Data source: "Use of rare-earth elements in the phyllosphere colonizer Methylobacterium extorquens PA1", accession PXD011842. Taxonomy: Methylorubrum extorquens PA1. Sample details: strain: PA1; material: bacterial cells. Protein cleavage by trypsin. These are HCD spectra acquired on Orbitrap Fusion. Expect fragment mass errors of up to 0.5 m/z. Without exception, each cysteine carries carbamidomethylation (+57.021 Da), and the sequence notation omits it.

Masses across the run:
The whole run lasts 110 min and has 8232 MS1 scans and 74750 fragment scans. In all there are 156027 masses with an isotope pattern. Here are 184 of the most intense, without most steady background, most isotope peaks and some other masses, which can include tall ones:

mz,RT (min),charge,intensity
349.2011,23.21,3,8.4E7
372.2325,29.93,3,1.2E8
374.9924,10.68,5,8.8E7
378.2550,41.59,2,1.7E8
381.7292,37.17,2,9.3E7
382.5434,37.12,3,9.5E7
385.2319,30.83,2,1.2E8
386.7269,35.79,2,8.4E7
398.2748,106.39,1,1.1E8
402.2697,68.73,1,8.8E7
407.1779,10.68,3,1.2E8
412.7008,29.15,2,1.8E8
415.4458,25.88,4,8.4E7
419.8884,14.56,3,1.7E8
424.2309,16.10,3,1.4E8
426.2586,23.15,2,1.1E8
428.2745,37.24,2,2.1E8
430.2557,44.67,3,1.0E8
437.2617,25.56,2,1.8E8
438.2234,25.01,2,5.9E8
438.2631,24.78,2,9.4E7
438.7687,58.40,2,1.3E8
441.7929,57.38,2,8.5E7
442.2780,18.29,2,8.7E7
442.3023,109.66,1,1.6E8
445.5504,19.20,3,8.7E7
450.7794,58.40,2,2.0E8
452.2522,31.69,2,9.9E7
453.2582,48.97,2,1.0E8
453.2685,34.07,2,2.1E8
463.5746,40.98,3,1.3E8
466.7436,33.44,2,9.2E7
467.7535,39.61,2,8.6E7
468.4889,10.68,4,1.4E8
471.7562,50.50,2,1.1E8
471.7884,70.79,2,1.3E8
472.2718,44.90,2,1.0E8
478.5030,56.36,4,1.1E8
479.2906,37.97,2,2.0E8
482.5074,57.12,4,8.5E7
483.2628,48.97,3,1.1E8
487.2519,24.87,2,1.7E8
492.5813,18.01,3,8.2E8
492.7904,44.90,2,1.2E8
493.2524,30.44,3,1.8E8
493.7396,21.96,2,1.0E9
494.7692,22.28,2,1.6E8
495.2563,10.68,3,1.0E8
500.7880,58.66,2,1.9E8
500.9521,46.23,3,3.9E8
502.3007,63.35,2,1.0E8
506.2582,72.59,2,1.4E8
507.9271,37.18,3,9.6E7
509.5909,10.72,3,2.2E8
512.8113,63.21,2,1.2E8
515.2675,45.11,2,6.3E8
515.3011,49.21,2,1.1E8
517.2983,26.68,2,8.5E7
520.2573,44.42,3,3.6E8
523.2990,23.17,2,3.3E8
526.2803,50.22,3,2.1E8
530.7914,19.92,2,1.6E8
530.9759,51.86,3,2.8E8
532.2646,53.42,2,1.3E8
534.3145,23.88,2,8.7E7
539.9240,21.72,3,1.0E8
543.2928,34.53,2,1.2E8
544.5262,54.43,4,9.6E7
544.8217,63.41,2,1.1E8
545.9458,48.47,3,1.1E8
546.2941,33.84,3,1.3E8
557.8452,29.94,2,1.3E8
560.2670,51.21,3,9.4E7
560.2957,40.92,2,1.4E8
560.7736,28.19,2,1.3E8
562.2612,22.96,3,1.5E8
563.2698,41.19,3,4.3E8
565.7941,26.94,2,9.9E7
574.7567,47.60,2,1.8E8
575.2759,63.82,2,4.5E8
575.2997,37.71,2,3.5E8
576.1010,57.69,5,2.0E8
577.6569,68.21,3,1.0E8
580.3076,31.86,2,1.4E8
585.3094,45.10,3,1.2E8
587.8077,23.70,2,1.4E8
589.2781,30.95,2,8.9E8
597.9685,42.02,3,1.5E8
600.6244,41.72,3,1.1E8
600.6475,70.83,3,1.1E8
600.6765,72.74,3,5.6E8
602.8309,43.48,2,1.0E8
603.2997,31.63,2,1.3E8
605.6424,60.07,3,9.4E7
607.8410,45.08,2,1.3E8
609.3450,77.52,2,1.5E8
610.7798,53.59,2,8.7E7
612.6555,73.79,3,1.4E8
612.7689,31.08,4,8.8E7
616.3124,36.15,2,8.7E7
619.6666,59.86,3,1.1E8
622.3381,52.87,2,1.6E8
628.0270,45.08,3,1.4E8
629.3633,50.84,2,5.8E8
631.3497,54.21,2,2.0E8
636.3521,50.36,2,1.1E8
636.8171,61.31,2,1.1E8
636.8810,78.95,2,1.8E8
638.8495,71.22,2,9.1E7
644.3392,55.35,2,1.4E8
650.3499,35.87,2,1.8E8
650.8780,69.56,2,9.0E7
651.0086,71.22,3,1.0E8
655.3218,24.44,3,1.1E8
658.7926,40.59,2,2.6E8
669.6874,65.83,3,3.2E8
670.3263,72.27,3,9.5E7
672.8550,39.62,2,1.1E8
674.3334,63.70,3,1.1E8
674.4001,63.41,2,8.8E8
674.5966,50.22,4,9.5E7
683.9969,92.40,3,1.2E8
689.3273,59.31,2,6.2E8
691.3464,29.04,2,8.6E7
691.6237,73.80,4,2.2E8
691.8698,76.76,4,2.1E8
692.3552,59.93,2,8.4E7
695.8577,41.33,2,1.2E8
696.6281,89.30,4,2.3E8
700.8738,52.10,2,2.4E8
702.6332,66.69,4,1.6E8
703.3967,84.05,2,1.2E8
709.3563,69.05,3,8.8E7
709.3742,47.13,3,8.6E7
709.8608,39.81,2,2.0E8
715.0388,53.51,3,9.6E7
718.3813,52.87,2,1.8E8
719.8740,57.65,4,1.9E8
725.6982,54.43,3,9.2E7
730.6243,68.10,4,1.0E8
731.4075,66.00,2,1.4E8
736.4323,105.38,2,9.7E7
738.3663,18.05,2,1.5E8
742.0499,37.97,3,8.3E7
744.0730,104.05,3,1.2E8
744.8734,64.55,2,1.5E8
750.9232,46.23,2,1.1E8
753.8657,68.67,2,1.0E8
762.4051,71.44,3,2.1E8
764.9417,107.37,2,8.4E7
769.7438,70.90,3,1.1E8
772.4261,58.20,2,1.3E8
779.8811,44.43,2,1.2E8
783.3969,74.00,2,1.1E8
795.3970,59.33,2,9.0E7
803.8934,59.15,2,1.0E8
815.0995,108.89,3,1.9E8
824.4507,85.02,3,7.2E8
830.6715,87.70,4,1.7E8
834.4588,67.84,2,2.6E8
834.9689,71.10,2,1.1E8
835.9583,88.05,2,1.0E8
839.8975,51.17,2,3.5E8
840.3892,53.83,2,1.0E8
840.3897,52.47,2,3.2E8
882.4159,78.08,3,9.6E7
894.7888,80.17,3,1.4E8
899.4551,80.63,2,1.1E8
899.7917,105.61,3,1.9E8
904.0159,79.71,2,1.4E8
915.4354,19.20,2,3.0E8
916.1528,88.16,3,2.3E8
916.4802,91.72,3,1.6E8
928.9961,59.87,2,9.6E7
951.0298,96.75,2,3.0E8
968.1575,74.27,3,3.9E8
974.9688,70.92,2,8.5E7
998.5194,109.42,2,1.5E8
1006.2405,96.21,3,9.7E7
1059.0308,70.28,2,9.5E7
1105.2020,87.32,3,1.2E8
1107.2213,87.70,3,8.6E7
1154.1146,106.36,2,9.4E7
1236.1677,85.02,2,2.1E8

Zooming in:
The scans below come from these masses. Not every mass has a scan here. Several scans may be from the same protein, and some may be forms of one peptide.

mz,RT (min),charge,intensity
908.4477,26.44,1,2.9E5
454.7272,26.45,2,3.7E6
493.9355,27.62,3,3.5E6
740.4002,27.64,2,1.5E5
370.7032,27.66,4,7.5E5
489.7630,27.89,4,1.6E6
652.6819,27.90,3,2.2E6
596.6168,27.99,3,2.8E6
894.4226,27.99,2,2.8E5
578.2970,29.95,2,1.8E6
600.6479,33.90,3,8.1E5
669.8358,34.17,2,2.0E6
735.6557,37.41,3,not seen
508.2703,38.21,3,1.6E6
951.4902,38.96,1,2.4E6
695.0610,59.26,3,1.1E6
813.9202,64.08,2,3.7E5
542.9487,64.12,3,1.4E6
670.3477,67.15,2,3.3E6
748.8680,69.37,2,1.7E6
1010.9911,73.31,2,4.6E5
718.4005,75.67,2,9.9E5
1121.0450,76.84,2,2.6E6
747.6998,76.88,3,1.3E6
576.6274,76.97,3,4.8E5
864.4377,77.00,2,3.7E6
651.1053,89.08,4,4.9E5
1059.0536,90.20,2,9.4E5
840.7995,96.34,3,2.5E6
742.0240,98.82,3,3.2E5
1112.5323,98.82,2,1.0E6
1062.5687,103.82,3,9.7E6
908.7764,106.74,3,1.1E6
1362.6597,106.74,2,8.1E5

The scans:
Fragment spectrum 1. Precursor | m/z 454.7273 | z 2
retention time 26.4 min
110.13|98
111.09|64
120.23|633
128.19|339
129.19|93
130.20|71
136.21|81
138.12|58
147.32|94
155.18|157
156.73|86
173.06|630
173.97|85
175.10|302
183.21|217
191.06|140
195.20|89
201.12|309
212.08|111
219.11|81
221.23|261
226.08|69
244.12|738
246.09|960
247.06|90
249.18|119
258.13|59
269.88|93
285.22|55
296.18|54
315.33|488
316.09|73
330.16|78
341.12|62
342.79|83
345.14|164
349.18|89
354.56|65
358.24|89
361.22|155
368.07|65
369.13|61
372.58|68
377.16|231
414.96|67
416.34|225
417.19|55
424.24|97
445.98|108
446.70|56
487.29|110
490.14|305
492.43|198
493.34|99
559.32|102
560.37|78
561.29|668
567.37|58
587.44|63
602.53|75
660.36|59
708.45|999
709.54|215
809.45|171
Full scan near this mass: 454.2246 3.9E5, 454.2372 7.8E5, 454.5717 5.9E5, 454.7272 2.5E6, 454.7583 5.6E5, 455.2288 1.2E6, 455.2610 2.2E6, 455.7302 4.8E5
Sequences that fit: {"VTFAEDAR": "99%"}
Protein: phosphoglucomutase (alpha-D-glucose-1,6-bisphosphate-dependent) (Mchl_3113, B7KS66, Methylorubrum extorquens)
Explained peaks: 120.23 imm. F, 173.06 a2, 175.10 y1, 183.21 b2-H2O, 201.12 b2, 246.09 y2, 330.16 b3-H2O, 361.22 y3, 445.98 prec-H2O++, 490.14 y4, 561.29 y5, 708.45 y6, 709.54 y6 iso1, 809.45 y7

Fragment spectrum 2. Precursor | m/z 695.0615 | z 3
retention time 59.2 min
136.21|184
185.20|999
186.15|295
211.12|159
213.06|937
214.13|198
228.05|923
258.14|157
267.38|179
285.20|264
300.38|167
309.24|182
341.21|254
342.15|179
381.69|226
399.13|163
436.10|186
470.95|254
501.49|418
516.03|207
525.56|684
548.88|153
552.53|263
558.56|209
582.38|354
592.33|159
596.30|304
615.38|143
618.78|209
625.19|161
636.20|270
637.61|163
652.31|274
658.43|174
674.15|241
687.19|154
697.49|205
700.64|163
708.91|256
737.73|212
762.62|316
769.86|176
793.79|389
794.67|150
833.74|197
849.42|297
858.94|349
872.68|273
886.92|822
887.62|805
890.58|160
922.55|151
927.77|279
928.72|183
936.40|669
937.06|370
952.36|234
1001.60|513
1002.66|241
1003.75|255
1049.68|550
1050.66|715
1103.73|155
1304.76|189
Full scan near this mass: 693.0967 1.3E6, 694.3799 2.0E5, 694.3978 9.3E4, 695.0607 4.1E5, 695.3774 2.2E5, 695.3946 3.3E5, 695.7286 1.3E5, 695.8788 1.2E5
Sequences that fit: {"VLVGQNGLLSTPAASCVIRK": "90%"}
Protein: phosphoglucomutase (alpha-D-glucose-1,6-bisphosphate-dependent) (Mchl_3113, B7KS66, Methylorubrum extorquens)
Explained peaks: 185.20 a2, 213.06 b2, 285.20 y2-H2O, 501.49 y9++, 652.31 y12++ or b14-H2O++, 658.43 y5-NH3, 762.62 y6, 793.79 y15++, 886.92 y17++, 936.40 y18++, 1001.60 y9, 1002.66 y9 iso1

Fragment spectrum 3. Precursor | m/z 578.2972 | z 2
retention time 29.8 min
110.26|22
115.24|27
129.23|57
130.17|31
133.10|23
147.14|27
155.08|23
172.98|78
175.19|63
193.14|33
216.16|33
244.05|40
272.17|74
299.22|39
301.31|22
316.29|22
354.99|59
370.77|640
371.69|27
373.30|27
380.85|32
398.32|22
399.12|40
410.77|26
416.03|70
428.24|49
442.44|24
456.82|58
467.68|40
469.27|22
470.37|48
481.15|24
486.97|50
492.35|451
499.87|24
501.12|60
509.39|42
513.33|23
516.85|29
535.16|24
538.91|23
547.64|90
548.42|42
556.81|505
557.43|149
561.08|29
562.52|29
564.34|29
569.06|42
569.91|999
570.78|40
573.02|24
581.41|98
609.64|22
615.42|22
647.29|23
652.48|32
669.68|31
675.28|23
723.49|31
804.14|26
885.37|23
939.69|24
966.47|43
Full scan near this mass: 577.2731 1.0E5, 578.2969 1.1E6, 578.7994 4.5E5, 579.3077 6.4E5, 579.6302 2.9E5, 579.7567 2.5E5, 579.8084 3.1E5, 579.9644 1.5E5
Sequences that fit: {"(+43.01)-EAGDAAGLRPR": "90%"}
Protein: Acetyl-CoA C-acetyltransferase (KEC54_17890, A0AAX3WCM6, Methylorubrum extorquens)
Explained peaks: 172.98 b1, 175.19 y1, 244.05 b2, 272.17 y2, 370.77 y7++, 416.03 b4, 428.24 y3, 492.35 y10++, 581.41 y5-NH3, 723.49 y7-NH3, 966.47 y10-NH3

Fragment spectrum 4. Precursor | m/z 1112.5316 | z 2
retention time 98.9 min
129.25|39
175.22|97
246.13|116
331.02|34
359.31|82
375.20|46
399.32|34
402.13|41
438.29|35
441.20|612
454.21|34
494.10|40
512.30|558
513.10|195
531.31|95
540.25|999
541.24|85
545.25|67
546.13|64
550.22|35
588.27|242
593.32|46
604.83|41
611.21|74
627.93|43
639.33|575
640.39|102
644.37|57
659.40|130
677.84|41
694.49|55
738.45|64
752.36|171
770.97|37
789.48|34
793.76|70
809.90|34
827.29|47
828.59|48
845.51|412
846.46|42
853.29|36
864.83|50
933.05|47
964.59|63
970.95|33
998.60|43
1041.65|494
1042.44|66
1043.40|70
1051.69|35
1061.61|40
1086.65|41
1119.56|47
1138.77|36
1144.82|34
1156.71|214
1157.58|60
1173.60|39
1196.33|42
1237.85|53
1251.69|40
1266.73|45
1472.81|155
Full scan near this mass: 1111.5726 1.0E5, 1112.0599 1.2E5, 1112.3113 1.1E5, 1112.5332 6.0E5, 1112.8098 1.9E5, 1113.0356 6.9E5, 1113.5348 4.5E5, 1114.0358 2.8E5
Sequences that fit: {"(-17.03)-QVDDVVLGCVDPVGEAGGDIAR": "99%"}
Protein: Acetyl-CoA C-acetyltransferase (KEC54_17890, A0AAX3WCM6, Methylorubrum extorquens)
Explained peaks: 175.22 y1, 246.13 y2, 359.31 y3, 441.20 b4, 512.30 a5 or y11-H2O++, 531.31 y5, 540.25 b5, 541.24 b5 iso1, 588.27 y6, 611.21 a6, 639.33 b6, 640.39 b6 iso1, 659.40 y7, 752.36 b7, 845.51 y9, 846.46 y9 iso1, 1041.65 y11, 1051.69 b10-NH3, 1156.71 y12, 1157.58 y12 iso1, 1472.81 y15

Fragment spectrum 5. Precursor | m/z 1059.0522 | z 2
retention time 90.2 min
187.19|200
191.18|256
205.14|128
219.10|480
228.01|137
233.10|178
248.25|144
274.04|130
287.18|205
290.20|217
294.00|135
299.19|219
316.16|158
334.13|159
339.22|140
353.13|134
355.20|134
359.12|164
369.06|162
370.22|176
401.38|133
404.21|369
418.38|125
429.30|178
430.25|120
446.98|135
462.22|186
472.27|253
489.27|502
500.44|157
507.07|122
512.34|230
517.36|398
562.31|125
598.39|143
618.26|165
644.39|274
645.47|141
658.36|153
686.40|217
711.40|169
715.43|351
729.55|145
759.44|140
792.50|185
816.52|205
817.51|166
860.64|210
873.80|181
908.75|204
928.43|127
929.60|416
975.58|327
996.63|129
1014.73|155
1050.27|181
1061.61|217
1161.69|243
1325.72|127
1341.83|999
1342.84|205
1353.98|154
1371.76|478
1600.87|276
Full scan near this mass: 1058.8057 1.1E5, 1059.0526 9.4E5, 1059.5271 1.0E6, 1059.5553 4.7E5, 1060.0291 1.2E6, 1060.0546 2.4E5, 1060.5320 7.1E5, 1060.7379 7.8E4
Sequences that fit: {"AFANIGSDPALMLTGPVDVTK": "99%"}
Protein: Acetyl-CoA C-acetyltransferase (KEC54_17890, A0AAX3WCM6, Methylorubrum extorquens)
Explained peaks: 191.18 a2, 219.10 b2, 248.25 y2, 290.20 b3, 404.21 b4, 462.22 y4, 489.27 a5, 517.36 b5, 644.39 b7-NH3, 645.47 b7-NH3 iso1, 658.36 y6, 715.43 y7, 759.44 b8-NH3, 816.52 y8, 929.60 y9, 1014.73 y20-H2O++, 1050.27 prec-H2O++, 1341.83 y13, 1342.84 y13 iso1, 1600.87 y16

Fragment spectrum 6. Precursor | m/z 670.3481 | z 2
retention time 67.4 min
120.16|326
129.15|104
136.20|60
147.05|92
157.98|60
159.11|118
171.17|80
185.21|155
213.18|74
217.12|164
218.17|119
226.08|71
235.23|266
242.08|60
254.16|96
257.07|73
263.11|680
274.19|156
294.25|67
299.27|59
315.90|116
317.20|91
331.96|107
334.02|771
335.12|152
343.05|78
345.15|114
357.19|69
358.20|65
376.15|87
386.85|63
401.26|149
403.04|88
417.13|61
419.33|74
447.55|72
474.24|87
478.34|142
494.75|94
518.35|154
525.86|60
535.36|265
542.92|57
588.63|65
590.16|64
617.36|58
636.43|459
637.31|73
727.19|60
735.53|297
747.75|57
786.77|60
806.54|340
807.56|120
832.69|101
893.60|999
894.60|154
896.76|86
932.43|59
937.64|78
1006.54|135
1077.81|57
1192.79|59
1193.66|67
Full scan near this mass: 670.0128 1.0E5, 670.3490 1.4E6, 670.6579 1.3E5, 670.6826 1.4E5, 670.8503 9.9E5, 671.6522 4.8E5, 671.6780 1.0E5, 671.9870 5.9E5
Sequences that fit: {"FDALSAVTGPYAK": "99%"}
Protein: phosphoglucomutase (alpha-D-glucose-1,6-bisphosphate-dependent) (Mchl_3113, B7KS66, Methylorubrum extorquens)
Explained peaks: 129.15 y1-H2O, 136.20 imm. Y, 147.05 y1, 235.23 a2, 263.11 b2, 334.02 b3, 419.33 a4, 478.34 y4, 518.35 y5-NH3, 535.36 y5, 636.43 y6, 637.31 y6 iso1, 735.53 y7, 806.54 y8, 807.56 y8 iso1, 893.60 y9, 894.60 y9 iso1, 1006.54 y10, 1077.81 y11, 1192.79 y12, 1193.66 b12

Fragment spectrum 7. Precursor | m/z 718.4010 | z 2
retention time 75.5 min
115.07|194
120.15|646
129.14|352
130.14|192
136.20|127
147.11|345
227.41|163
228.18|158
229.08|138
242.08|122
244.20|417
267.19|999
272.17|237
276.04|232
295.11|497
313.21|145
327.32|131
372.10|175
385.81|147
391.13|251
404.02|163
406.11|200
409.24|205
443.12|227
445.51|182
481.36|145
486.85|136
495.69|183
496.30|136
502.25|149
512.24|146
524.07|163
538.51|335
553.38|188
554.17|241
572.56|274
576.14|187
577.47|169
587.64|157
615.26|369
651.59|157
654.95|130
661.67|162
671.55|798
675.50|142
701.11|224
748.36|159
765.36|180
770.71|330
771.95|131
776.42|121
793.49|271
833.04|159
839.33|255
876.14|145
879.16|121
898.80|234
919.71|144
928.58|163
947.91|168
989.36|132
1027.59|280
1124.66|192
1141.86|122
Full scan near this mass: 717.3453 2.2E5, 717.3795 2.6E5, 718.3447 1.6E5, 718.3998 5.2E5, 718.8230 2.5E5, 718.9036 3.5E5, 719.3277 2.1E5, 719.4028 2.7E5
Sequences that fit: {"FFNEQVVQIALK": "99%"}
Protein: phosphoglucomutase (alpha-D-glucose-1,6-bisphosphate-dependent) (Mchl_3113, B7KS66, Methylorubrum extorquens)
Explained peaks: 129.14 y1-H2O, 147.11 y1, 267.19 a2, 295.11 b2, 385.81 y7++, 391.13 b3-H2O, 409.24 b3, 538.51 b4, 572.56 y5, 671.55 y6, 748.36 b6-NH3, 765.36 b6, 770.71 y7, 898.80 y8, 1027.59 y9, 1141.86 y10

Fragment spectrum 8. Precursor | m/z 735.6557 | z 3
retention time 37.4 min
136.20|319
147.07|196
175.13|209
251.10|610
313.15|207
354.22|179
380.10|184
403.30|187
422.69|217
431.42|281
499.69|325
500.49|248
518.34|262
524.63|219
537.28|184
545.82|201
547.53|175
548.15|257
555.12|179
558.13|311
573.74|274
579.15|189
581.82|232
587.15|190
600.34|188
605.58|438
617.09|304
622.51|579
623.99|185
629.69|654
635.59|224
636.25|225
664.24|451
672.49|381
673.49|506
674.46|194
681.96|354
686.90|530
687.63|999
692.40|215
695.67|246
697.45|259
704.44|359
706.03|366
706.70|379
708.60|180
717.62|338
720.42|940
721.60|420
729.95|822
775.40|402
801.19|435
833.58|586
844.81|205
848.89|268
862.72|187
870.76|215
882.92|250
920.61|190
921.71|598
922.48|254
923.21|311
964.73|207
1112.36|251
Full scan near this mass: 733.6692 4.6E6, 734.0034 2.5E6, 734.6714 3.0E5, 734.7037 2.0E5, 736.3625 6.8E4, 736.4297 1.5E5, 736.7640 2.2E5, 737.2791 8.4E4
Sequences that fit: {"DYYTRHDYEEIDSSAANR": "99%"}
Protein: phosphoglucomutase (alpha-D-glucose-1,6-bisphosphate-dependent) (Mchl_3113, B7KS66, Methylorubrum extorquens)
Explained peaks: 136.20 imm. Y, 175.13 y1, 251.10 a2, 431.42 y4, 518.34 y5, 555.12 y14+++, 558.13 b8++, 605.58 y6, 622.51 b9++, 686.90 b10++, 720.42 y7, 721.60 y7 iso1, 729.95 prec-H2O+++, 801.19 b12++, 833.58 y8, 844.81 b13++

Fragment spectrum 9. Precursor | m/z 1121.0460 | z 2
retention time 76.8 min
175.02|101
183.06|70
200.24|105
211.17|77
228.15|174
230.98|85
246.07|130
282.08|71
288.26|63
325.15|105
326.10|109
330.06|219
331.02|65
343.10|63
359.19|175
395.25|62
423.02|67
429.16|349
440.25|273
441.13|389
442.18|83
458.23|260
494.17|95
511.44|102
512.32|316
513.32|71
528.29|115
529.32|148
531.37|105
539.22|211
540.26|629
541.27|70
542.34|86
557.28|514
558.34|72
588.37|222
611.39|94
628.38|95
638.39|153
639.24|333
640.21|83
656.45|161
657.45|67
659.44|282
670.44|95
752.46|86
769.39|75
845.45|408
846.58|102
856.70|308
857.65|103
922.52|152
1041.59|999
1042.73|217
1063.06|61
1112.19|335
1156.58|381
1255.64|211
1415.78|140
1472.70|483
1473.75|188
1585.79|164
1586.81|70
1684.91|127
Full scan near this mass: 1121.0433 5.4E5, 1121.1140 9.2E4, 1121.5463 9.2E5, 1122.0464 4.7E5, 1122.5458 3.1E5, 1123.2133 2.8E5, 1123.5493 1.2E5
Relative to scan 4, the neutral mass is about 17.03 Da heavier. Recurring here: that scan's y3, y5, y6, y7, y9, y11, y12 and y15. Shifted by that mass: scan 4's b4 to 458.23, b5 to 557.28, b6 to 656.45, b7 to 769.39.
Sequences that fit: {"QVDDVVLGCVDPVGEAGGDIAR": "99%"}
Protein: Acetyl-CoA C-acetyltransferase (KEC54_17890, A0AAX3WCM6, Methylorubrum extorquens)
Explained peaks: 175.02 y1, 200.24 a2, 211.17 b2-NH3, 228.15 b2, 246.07 y2, 325.15 b3-H2O, 326.10 b3-NH3, 343.10 b3, 359.19 y3, 440.25 b4-H2O, 441.13 b4-NH3, 442.18 b4-NH3 iso1, 458.23 b4, 512.32 y11-H2O++, 529.32 a5, 531.37 y5, 539.22 b5-H2O, 540.26 b5-NH3, 541.27 b5-NH3 iso1, 557.28 b5, 558.34 b5 iso1, 588.37 y6, 628.38 a6 or y13++, 638.39 b6-H2O, 639.24 b6-NH3, 640.21 b6-NH3 iso1, 656.45 b6, 657.45 b6 iso1, 659.44 y7, 752.46 b7-NH3, 769.39 b7, 845.45 y9, 846.58 y9 iso1, 1041.59 y11, 1042.73 y11 iso1, 1112.19 prec-H2O++, 1156.58 y12, 1255.64 y13, 1415.78 y14, 1472.70 y15, 1473.75 y15 iso1, 1585.79 y16, 1586.81 y16 iso1, 1684.91 y17

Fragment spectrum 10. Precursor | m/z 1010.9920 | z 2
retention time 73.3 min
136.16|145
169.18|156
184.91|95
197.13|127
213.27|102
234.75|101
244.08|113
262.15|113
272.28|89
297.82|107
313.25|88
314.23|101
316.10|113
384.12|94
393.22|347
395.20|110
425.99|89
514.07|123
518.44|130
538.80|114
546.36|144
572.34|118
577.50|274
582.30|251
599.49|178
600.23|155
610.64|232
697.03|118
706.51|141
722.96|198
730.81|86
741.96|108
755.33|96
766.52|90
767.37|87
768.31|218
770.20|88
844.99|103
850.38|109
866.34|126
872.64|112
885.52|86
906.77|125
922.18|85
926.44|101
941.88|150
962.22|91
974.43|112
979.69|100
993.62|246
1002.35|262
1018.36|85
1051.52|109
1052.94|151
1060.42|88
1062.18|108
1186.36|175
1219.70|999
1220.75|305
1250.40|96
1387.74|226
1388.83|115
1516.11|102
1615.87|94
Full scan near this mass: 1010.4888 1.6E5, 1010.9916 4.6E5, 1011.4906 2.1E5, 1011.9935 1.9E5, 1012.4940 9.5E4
Sequences that fit: {"FNGSNGGPAPESVTEAIFAR": "99%"}
Protein: phosphoglucomutase (alpha-D-glucose-1,6-bisphosphate-dependent) (Mchl_3113, B7KS66, Methylorubrum extorquens)
Explained peaks: 244.08 b2-H2O, 262.15 b2, 393.22 y3, 577.50 y5, 610.64 y11++, 706.51 y6, 722.96 y14++, 906.77 y8, 993.62 y9, 1002.35 prec-H2O++, 1219.70 y11, 1220.75 y11 iso1, 1387.74 y13, 1388.83 y13 iso1, 1615.87 y16

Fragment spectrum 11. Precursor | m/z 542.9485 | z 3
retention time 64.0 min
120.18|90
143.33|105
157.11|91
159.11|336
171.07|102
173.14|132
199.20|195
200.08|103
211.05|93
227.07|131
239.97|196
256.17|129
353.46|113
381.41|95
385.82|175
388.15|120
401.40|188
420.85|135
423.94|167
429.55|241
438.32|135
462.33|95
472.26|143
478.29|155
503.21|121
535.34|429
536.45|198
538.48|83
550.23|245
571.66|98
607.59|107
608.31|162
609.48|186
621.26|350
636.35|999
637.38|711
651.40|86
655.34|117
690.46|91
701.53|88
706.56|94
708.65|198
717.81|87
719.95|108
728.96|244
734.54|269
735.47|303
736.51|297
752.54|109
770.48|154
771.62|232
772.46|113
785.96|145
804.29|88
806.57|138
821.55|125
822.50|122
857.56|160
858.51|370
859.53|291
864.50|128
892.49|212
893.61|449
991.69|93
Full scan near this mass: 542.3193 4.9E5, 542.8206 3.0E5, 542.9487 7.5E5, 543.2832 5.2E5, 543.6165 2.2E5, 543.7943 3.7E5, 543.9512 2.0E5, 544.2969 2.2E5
Compared with scan 6, the neutral mass is about 287.14 Da heavier. Shared peaks include scan 6's y4, y5, y6, y7, y8 and y9. Shifted by that mass: scan 6's b2 to 550.23 (b4 here), b3 to 621.26 (b5 here).
Sequences that fit: {"MRFDALSAVTGPYAK": "99%"}
Protein: phosphoglucomutase (alpha-D-glucose-1,6-bisphosphate-dependent) (Mchl_3113, B7KS66, Methylorubrum extorquens)
Explained peaks: 120.18 imm. F, 381.41 y3, 478.29 y4, 535.34 y5, 536.45 y5 iso1, 550.23 b4, 621.26 b5, 636.35 y6, 735.47 y7, 806.57 y8, 892.49 b8, 893.61 y9

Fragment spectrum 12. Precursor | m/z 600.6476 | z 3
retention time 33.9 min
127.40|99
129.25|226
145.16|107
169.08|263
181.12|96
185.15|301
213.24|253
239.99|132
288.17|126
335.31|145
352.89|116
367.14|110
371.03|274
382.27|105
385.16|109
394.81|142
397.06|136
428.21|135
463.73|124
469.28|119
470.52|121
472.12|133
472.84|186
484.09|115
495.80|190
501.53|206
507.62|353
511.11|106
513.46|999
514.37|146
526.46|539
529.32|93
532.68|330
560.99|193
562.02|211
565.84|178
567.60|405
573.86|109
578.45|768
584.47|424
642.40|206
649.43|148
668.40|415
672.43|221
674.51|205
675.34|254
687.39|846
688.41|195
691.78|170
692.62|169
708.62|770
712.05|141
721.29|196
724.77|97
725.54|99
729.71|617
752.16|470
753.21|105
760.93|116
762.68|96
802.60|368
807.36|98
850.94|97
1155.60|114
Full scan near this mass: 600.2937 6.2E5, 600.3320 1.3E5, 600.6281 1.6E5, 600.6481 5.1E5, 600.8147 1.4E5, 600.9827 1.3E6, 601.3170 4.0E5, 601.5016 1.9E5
Sequences that fit: {"VPTSPYPDQKPGTSGLR": "99%"}
Protein: phosphoglucomutase (alpha-D-glucose-1,6-bisphosphate-dependent) (Mchl_3113, B7KS66, Methylorubrum extorquens)
Explained peaks: 169.08 a2, 288.17 y2, 367.14 b4-H2O, 385.16 b4, 472.12 y9++, 567.60 y16+++, 578.45 y11++, 687.39 y7, 688.41 y7 iso1, 708.62 y13++, 752.16 y14++, 802.60 y15++, 850.94 y16++, 1155.60 y11

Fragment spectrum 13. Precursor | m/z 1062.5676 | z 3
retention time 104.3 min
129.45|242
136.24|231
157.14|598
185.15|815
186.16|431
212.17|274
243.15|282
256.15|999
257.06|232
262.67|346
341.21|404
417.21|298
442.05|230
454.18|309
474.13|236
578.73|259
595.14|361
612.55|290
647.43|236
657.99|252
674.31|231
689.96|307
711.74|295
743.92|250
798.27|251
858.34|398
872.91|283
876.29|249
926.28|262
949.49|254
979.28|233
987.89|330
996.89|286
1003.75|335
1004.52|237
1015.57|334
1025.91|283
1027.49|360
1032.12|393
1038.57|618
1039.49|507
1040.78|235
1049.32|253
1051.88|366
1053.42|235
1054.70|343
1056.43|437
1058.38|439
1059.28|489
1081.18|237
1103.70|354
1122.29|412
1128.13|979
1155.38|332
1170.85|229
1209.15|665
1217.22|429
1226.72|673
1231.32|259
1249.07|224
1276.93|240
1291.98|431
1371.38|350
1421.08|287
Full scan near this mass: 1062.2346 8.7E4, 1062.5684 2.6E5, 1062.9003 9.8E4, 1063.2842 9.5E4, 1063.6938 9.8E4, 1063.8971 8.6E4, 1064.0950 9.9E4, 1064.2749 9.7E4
Sequences that fit: no peptide assigned

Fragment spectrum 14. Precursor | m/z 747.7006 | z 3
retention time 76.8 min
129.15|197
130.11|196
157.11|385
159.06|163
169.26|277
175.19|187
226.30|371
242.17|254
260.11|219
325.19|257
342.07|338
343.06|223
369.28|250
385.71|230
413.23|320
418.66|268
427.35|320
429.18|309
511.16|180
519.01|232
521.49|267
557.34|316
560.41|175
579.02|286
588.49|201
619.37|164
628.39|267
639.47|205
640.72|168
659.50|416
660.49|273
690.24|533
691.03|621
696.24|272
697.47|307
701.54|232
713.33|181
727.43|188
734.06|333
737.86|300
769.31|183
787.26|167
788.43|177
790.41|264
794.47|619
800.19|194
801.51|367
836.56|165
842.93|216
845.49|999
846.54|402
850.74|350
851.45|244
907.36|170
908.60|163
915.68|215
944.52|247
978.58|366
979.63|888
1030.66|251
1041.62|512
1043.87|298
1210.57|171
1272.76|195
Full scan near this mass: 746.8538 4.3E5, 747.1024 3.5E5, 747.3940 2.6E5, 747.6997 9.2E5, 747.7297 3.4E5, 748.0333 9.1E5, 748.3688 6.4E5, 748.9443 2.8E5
Same neutral mass as scan 9, at another charge and at about the same time. Shared peaks include that scan's b5, b7, y1, y6, y7, y9 and y11.
Sequences that fit: {"QVDDVVLGCVDPVGEAGGDIAR": "99%"}
Protein: Acetyl-CoA C-acetyltransferase (KEC54_17890, A0AAX3WCM6, Methylorubrum extorquens)
Explained peaks: 157.11 y1-H2O, 175.19 y1, 325.19 b3-H2O, 521.49 y11++, 557.34 b5, 579.02 y12++, 588.49 y6, 628.39 y13++ or a6, 659.50 y7, 690.24 b13-H2O++, 727.43 b14++, 769.31 b7, 788.43 y8, 842.93 y17++, 845.49 y9, 846.54 y9 iso1, 944.52 y10, 1041.62 y11

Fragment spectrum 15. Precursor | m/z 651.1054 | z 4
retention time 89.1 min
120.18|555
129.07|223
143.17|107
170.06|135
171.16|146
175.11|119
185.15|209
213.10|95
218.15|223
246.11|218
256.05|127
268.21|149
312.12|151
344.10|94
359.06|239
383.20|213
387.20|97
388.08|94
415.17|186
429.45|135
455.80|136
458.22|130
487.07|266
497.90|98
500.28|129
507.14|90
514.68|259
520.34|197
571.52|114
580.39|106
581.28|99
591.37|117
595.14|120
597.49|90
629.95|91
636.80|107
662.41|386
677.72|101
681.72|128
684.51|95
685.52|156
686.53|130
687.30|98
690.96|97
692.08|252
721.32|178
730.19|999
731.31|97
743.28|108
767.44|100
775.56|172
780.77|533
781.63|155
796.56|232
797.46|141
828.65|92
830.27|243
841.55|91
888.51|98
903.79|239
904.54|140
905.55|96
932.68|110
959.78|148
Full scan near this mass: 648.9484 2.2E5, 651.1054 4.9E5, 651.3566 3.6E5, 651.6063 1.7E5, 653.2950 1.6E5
Sequences that fit: {"NMIVAPGLFVTPSDSLAILAAHAHR": "99%"}
Protein: phosphoglucomutase (alpha-D-glucose-1,6-bisphosphate-dependent) (Mchl_3113, B7KS66, Methylorubrum extorquens)
Explained peaks: 120.18 imm. F, 175.11 y1, 218.15 a2, 246.11 b2, 312.12 y2, 383.20 y3, 458.22 b4, 520.34 y4, 591.37 y5, 662.41 y6, 681.72 y13++, 730.19 y14++, 775.56 y7, 780.77 y15++, 796.56 b8, 797.46 b8 iso1, 888.51 y8, 903.79 y17++

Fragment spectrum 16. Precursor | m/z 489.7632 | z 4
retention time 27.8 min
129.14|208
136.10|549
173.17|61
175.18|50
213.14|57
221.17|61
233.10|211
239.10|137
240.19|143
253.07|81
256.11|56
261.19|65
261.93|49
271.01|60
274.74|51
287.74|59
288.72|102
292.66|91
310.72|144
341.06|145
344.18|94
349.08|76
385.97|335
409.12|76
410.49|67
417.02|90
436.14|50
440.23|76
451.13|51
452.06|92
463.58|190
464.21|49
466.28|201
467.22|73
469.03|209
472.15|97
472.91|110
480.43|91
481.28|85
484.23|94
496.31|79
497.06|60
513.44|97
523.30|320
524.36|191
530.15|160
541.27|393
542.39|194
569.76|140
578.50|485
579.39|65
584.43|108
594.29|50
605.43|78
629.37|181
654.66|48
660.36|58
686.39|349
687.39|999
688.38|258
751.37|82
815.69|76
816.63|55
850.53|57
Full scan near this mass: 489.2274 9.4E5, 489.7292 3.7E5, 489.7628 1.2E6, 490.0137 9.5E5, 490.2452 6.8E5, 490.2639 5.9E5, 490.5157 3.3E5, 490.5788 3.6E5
Compared with scan 12, the neutral mass is about 156.10 Da heavier. The peaks in common include scan 12's y7, y9++ and y11++. Moved by the same mass: scan 12's b4 to 541.27 (b5 here).
Sequences that fit: {"RVPTSPYPDQKPGTSGLR": "99%"}
Protein: phosphoglucomutase (alpha-D-glucose-1,6-bisphosphate-dependent) (Mchl_3113, B7KS66, Methylorubrum extorquens)
Explained peaks: 136.10 imm. Y, 173.17 y3++, 175.18 y1, 239.10 b2-NH3, 256.11 b2, 344.18 y7++, 385.97 y11+++, 472.15 y9++, 523.30 b5-H2O, 530.15 y10++, 541.27 b5, 578.50 y11++, 687.39 y7, 688.38 y7 iso1

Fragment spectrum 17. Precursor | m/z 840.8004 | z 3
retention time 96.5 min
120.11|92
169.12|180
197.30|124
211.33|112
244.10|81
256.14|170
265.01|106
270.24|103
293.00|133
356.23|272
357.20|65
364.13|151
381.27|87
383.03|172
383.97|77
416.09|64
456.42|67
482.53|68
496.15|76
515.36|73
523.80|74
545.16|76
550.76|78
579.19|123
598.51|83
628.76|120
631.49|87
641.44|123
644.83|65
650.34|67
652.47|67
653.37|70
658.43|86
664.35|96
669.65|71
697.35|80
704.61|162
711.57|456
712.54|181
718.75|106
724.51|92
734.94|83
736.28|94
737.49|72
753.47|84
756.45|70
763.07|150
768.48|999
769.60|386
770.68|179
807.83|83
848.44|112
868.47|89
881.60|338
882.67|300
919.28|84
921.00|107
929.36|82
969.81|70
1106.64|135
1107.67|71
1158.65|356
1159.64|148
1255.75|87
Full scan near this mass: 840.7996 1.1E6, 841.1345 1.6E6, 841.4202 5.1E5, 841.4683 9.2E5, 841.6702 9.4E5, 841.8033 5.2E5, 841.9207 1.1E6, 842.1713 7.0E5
Sequences that fit: {"YEAAPDRLELPVADVLGPVVAVAR": "90%"}
Protein: phosphoglucomutase (alpha-D-glucose-1,6-bisphosphate-dependent) (Mchl_3113, B7KS66, Methylorubrum extorquens)
Explained peaks: 293.00 b2, 356.23 y7++, 364.13 b3, 515.36 y5, 704.61 b13-H2O++, 711.57 y7, 712.54 y7 iso1, 768.48 y8, 769.60 y8 iso1, 881.60 y9, 1158.65 b10, 1159.64 b10 iso1, 1255.75 b11

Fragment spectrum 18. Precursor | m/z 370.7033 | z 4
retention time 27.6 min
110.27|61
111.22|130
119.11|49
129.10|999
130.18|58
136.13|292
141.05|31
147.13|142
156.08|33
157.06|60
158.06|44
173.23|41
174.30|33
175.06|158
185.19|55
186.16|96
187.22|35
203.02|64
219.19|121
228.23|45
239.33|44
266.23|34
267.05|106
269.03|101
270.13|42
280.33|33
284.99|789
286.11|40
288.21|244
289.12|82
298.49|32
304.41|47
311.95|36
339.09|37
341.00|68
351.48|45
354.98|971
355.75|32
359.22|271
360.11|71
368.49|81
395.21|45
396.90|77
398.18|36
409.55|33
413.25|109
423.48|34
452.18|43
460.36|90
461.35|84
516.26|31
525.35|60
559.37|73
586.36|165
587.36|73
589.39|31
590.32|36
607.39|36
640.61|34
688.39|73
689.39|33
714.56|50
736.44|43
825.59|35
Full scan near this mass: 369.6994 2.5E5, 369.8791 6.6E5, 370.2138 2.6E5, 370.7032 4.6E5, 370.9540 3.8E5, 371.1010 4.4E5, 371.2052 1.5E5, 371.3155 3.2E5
Sequences that fit: {"GKPDGSLHEVTALR": "99%"}
Protein: Acetyl-CoA C-acetyltransferase (KEC54_17890, A0AAX3WCM6, Methylorubrum extorquens)
Explained peaks: 157.06 y1-H2O, 175.06 y1, 186.16 b2, 288.21 y2, 359.22 y3, 360.11 y3 iso1, 398.18 b4, 413.25 y7++, 460.36 y4, 559.37 y5, 688.39 y6, 689.39 y6 iso1, 825.59 y7

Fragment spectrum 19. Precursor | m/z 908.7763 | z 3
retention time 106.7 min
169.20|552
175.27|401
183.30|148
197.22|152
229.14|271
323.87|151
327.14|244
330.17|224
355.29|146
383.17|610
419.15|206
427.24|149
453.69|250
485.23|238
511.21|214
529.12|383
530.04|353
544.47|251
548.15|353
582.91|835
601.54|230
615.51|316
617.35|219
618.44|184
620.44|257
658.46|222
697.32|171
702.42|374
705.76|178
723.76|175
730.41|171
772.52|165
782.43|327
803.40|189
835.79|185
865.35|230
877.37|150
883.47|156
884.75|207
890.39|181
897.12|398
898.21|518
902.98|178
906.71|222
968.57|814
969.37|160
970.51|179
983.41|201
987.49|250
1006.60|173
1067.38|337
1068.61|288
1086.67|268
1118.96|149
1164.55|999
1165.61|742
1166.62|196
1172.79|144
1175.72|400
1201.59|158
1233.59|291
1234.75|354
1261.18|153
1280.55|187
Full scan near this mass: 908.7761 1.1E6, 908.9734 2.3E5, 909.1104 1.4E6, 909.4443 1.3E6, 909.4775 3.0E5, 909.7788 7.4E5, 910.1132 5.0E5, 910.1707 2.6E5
Sequences that fit: {"IGTSEIDGMTVEVIDPVADYAELMR": "99%"}
Protein: phosphoglucomutase (alpha-D-glucose-1,6-bisphosphate-dependent) (Mchl_3113, B7KS66, Methylorubrum extorquens)
Explained peaks: 175.27 y1, 419.15 y3, 548.15 y4, 582.91 y10++, 617.35 b12++, 697.32 y12++, 723.76 b14++, 782.43 y6, 897.12 y7, 902.98 prec-H2O+++, 968.57 y8, 987.49 b10-H2O, 1067.38 y9, 1118.96 y20++, 1164.55 y10, 1165.61 y10 iso1, 1233.59 b12

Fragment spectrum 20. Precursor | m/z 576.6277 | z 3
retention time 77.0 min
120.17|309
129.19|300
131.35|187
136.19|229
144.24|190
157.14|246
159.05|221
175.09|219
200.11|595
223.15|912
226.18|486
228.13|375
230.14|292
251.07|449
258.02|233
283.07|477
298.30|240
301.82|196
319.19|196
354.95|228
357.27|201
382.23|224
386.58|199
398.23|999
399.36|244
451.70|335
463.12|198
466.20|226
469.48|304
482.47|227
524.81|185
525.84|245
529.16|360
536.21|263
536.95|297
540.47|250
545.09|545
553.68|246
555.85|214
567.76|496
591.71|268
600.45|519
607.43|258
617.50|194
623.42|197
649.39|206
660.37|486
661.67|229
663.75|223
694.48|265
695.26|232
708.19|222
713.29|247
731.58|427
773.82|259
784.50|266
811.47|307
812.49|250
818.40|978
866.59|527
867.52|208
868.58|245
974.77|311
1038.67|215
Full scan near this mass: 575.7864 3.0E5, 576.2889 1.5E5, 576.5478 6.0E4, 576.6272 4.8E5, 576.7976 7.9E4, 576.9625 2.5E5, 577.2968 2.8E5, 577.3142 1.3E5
Sequences that fit: {"SYFMPQGVSADLIATK": "99%"}
Protein: Acetyl-CoA C-acetyltransferase (KEC54_17890, A0AAX3WCM6, Methylorubrum extorquens)
Explained peaks: 120.17 imm. F, 129.19 y1-H2O, 136.19 imm. Y, 223.15 a2, 230.14 y2-H2O, 251.07 b2, 319.19 y3, 398.23 b3, 399.36 b3 iso1, 525.84 b10-H2O++, 529.16 b4, 545.09 y5, 600.45 y12++, 660.37 y6, 731.58 y7, 811.47 b7, 818.40 y8, 974.77 y10

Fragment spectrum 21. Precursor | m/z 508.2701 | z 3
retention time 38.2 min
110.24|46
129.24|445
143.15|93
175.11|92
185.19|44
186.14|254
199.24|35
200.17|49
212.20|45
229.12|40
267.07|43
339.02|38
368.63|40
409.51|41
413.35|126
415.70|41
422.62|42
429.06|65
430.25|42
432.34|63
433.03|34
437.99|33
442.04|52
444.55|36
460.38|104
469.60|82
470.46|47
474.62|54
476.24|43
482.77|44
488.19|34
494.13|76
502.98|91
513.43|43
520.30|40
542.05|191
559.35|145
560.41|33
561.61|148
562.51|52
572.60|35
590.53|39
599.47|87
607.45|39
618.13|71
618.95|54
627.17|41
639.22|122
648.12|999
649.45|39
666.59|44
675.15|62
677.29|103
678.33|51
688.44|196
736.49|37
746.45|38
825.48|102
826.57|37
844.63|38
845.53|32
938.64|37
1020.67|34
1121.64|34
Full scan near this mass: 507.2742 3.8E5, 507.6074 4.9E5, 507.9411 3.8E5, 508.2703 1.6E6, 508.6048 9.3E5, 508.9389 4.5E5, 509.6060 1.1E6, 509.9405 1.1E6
Against scan 18, this peptide measures about 43.00 Da heavier. Shared peaks include that scan's y1, y4, y5, y6, y7 and y7++. Moved by the same mass: that scan's b2 to 229.12.
Sequences that fit: {"GK(+43.01)PDGSLHEVTALR": "65%", "(+43.01)-GKPDGSLHEVTALR": "20%"}
Localization is not certain.
Protein: Acetyl-CoA C-acetyltransferase (KEC54_17890, A0AAX3WCM6, Methylorubrum extorquens)
Explained peaks (top candidate): 110.24 imm. H, 175.11 y1, 229.12 b2, 413.35 y7++, 460.38 y4, 469.60 y8++, 482.77 b9++, 513.43 y9++, 542.05 y10++, 559.35 y5, 560.41 y5 iso1, 599.47 y11++, 648.12 y12++, 688.44 y6, 825.48 y7, 826.57 y7 iso1, 938.64 y8

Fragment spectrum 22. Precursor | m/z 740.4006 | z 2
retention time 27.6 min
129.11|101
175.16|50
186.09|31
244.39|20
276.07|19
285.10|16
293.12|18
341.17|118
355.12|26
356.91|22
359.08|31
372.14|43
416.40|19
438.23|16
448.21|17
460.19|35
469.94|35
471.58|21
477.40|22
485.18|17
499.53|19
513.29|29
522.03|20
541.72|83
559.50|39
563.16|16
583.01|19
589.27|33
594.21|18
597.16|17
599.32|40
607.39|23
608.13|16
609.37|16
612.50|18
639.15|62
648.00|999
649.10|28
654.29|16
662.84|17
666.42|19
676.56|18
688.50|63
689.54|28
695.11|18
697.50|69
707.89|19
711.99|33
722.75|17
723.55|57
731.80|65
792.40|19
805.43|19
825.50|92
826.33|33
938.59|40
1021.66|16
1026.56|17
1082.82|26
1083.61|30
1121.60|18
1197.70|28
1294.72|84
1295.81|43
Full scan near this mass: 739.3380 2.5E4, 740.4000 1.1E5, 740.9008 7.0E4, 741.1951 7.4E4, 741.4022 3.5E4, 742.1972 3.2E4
The same neutral mass as scan 18, in a different charge state and at about the same time. Recurring here: scan 18's b2, y1, y3, y4, y5, y6 and y7.
Sequences that fit: {"GKPDGSLHEVTALR": "99%"}
Protein: Acetyl-CoA C-acetyltransferase (KEC54_17890, A0AAX3WCM6, Methylorubrum extorquens)
Explained peaks: 175.16 y1, 186.09 b2, 341.17 y3-H2O, 359.08 y3, 460.19 y4, 469.94 y8++, 513.29 y9++, 541.72 y10++, 559.50 y5, 599.32 y11++, 648.00 y12++, 688.50 y6, 689.54 y6 iso1, 711.99 y13++, 825.50 y7, 826.33 y7 iso1, 938.59 y8, 1082.82 y10, 1197.70 y11, 1294.72 y12, 1295.81 y12 iso1

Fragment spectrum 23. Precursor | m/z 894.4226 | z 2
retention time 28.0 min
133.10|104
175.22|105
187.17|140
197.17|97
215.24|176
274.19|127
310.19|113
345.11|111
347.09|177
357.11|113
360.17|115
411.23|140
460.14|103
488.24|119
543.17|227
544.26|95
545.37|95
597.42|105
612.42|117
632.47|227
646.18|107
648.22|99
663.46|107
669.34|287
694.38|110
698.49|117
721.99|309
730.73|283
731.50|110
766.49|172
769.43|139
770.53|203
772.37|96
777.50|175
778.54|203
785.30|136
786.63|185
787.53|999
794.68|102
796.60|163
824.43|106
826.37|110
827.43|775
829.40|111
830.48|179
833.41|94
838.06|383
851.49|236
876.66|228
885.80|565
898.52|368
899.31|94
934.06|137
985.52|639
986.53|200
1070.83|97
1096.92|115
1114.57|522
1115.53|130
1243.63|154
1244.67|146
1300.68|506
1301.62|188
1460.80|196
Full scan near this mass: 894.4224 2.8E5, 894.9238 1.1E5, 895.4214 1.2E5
Sequences that fit: {"ITLCGEESAGTGSNHVR": "99%"}
Protein: phosphoglucomutase (alpha-D-glucose-1,6-bisphosphate-dependent) (Mchl_3113, B7KS66, Methylorubrum extorquens)
Explained peaks: 175.22 y1, 187.17 a2, 197.17 b2-H2O, 215.24 b2, 274.19 y2, 310.19 b3-H2O, 411.23 y3, 488.24 b4, 545.37 b5, 612.42 y5, 669.34 y6, 721.99 y14-H2O++, 770.53 y7, 787.53 y15++, 827.43 y8, 838.06 y16++, 885.80 prec-H2O++, 898.52 y9, 985.52 y10, 986.53 y10 iso1, 1114.57 y11, 1115.53 y11 iso1, 1243.63 y12, 1244.67 y12 iso1, 1300.68 y13, 1301.62 y13 iso1, 1460.80 y14

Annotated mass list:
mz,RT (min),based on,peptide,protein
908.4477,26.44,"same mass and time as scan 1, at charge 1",VTFAEDAR,"phosphoglucomutase (alpha-D-glucose-1,6-bisphosphate-dependent) (B7KS66)"
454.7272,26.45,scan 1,VTFAEDAR,"phosphoglucomutase (alpha-D-glucose-1,6-bisphosphate-dependent) (B7KS66)"
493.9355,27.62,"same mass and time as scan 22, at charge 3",GKPDGSLHEVTALR,Acetyl-CoA C-acetyltransferase (A0AAX3WCM6)
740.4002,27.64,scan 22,GKPDGSLHEVTALR,Acetyl-CoA C-acetyltransferase (A0AAX3WCM6)
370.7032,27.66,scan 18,GKPDGSLHEVTALR,Acetyl-CoA C-acetyltransferase (A0AAX3WCM6)
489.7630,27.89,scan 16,RVPTSPYPDQKPGTSGLR,"phosphoglucomutase (alpha-D-glucose-1,6-bisphosphate-dependent) (B7KS66)"
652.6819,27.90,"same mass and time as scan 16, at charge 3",RVPTSPYPDQKPGTSGLR,"phosphoglucomutase (alpha-D-glucose-1,6-bisphosphate-dependent) (B7KS66)"
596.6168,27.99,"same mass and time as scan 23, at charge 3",ITLCGEESAGTGSNHVR,"phosphoglucomutase (alpha-D-glucose-1,6-bisphosphate-dependent) (B7KS66)"
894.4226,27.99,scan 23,ITLCGEESAGTGSNHVR,"phosphoglucomutase (alpha-D-glucose-1,6-bisphosphate-dependent) (B7KS66)"
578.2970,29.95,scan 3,(+43.01)-EAGDAAGLRPR,Acetyl-CoA C-acetyltransferase (A0AAX3WCM6)
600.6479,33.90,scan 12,VPTSPYPDQKPGTSGLR,"phosphoglucomutase (alpha-D-glucose-1,6-bisphosphate-dependent) (B7KS66)"
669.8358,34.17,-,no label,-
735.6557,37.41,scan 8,DYYTRHDYEEIDSSAANR,"phosphoglucomutase (alpha-D-glucose-1,6-bisphosphate-dependent) (B7KS66)"
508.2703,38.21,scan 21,GK(+43.01)PDGSLHEVTALR (site uncertain),Acetyl-CoA C-acetyltransferase (A0AAX3WCM6)
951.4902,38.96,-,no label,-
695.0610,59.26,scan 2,VLVGQNGLLSTPAASCVIRK,"phosphoglucomutase (alpha-D-glucose-1,6-bisphosphate-dependent) (B7KS66)"
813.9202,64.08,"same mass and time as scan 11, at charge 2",MRFDALSAVTGPYAK,"phosphoglucomutase (alpha-D-glucose-1,6-bisphosphate-dependent) (B7KS66)"
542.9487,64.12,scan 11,MRFDALSAVTGPYAK,"phosphoglucomutase (alpha-D-glucose-1,6-bisphosphate-dependent) (B7KS66)"
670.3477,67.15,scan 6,FDALSAVTGPYAK,"phosphoglucomutase (alpha-D-glucose-1,6-bisphosphate-dependent) (B7KS66)"
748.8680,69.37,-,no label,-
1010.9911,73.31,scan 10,FNGSNGGPAPESVTEAIFAR,"phosphoglucomutase (alpha-D-glucose-1,6-bisphosphate-dependent) (B7KS66)"
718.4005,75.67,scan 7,FFNEQVVQIALK,"phosphoglucomutase (alpha-D-glucose-1,6-bisphosphate-dependent) (B7KS66)"
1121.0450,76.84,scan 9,QVDDVVLGCVDPVGEAGGDIAR,Acetyl-CoA C-acetyltransferase (A0AAX3WCM6)
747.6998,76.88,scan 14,QVDDVVLGCVDPVGEAGGDIAR,Acetyl-CoA C-acetyltransferase (A0AAX3WCM6)
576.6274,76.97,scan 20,SYFMPQGVSADLIATK,Acetyl-CoA C-acetyltransferase (A0AAX3WCM6)
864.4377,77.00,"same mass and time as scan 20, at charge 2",SYFMPQGVSADLIATK,Acetyl-CoA C-acetyltransferase (A0AAX3WCM6)
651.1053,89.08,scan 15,NMIVAPGLFVTPSDSLAILAAHAHR,"phosphoglucomutase (alpha-D-glucose-1,6-bisphosphate-dependent) (B7KS66)"
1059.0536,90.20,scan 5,AFANIGSDPALMLTGPVDVTK,Acetyl-CoA C-acetyltransferase (A0AAX3WCM6)
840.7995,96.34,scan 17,YEAAPDRLELPVADVLGPVVAVAR,"phosphoglucomutase (alpha-D-glucose-1,6-bisphosphate-dependent) (B7KS66)"
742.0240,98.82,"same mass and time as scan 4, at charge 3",(-17.03)-QVDDVVLGCVDPVGEAGGDIAR,Acetyl-CoA C-acetyltransferase (A0AAX3WCM6)
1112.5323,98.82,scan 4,(-17.03)-QVDDVVLGCVDPVGEAGGDIAR,Acetyl-CoA C-acetyltransferase (A0AAX3WCM6)
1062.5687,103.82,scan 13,no label,-
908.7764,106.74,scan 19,IGTSEIDGMTVEVIDPVADYAELMR,"phosphoglucomutase (alpha-D-glucose-1,6-bisphosphate-dependent) (B7KS66)"
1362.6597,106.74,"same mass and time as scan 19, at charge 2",IGTSEIDGMTVEVIDPVADYAELMR,"phosphoglucomutase (alpha-D-glucose-1,6-bisphosphate-dependent) (B7KS66)"

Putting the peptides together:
- Scans 1, 2, 6, 7, 8, 10, 11, 12, 15, 16, 17, 19 and 23: 13 peptides of phosphoglucomutase (alpha-D-glucose-1,6-bisphosphate-dependent) (Mchl_3113, B7KS66, Methylorubrum extorquens). These scans cover residues 5-22, 61-72, 82-101, 127-146, 166-190, 208-222, 283-307, 358-374, 410-427, 473-480 and 502-525 of its 543 residues.
- Scans 3, 4, 5, 9, 14, 18, 20, 21 and 22: 5 peptides of Acetyl-CoA C-acetyltransferase (KEC54_17890, A0AAX3WCM6, Methylorubrum extorquens). These scans cover residues 17-30, 49-70, 143-158, 272-282 and 287-307 of its 402 residues.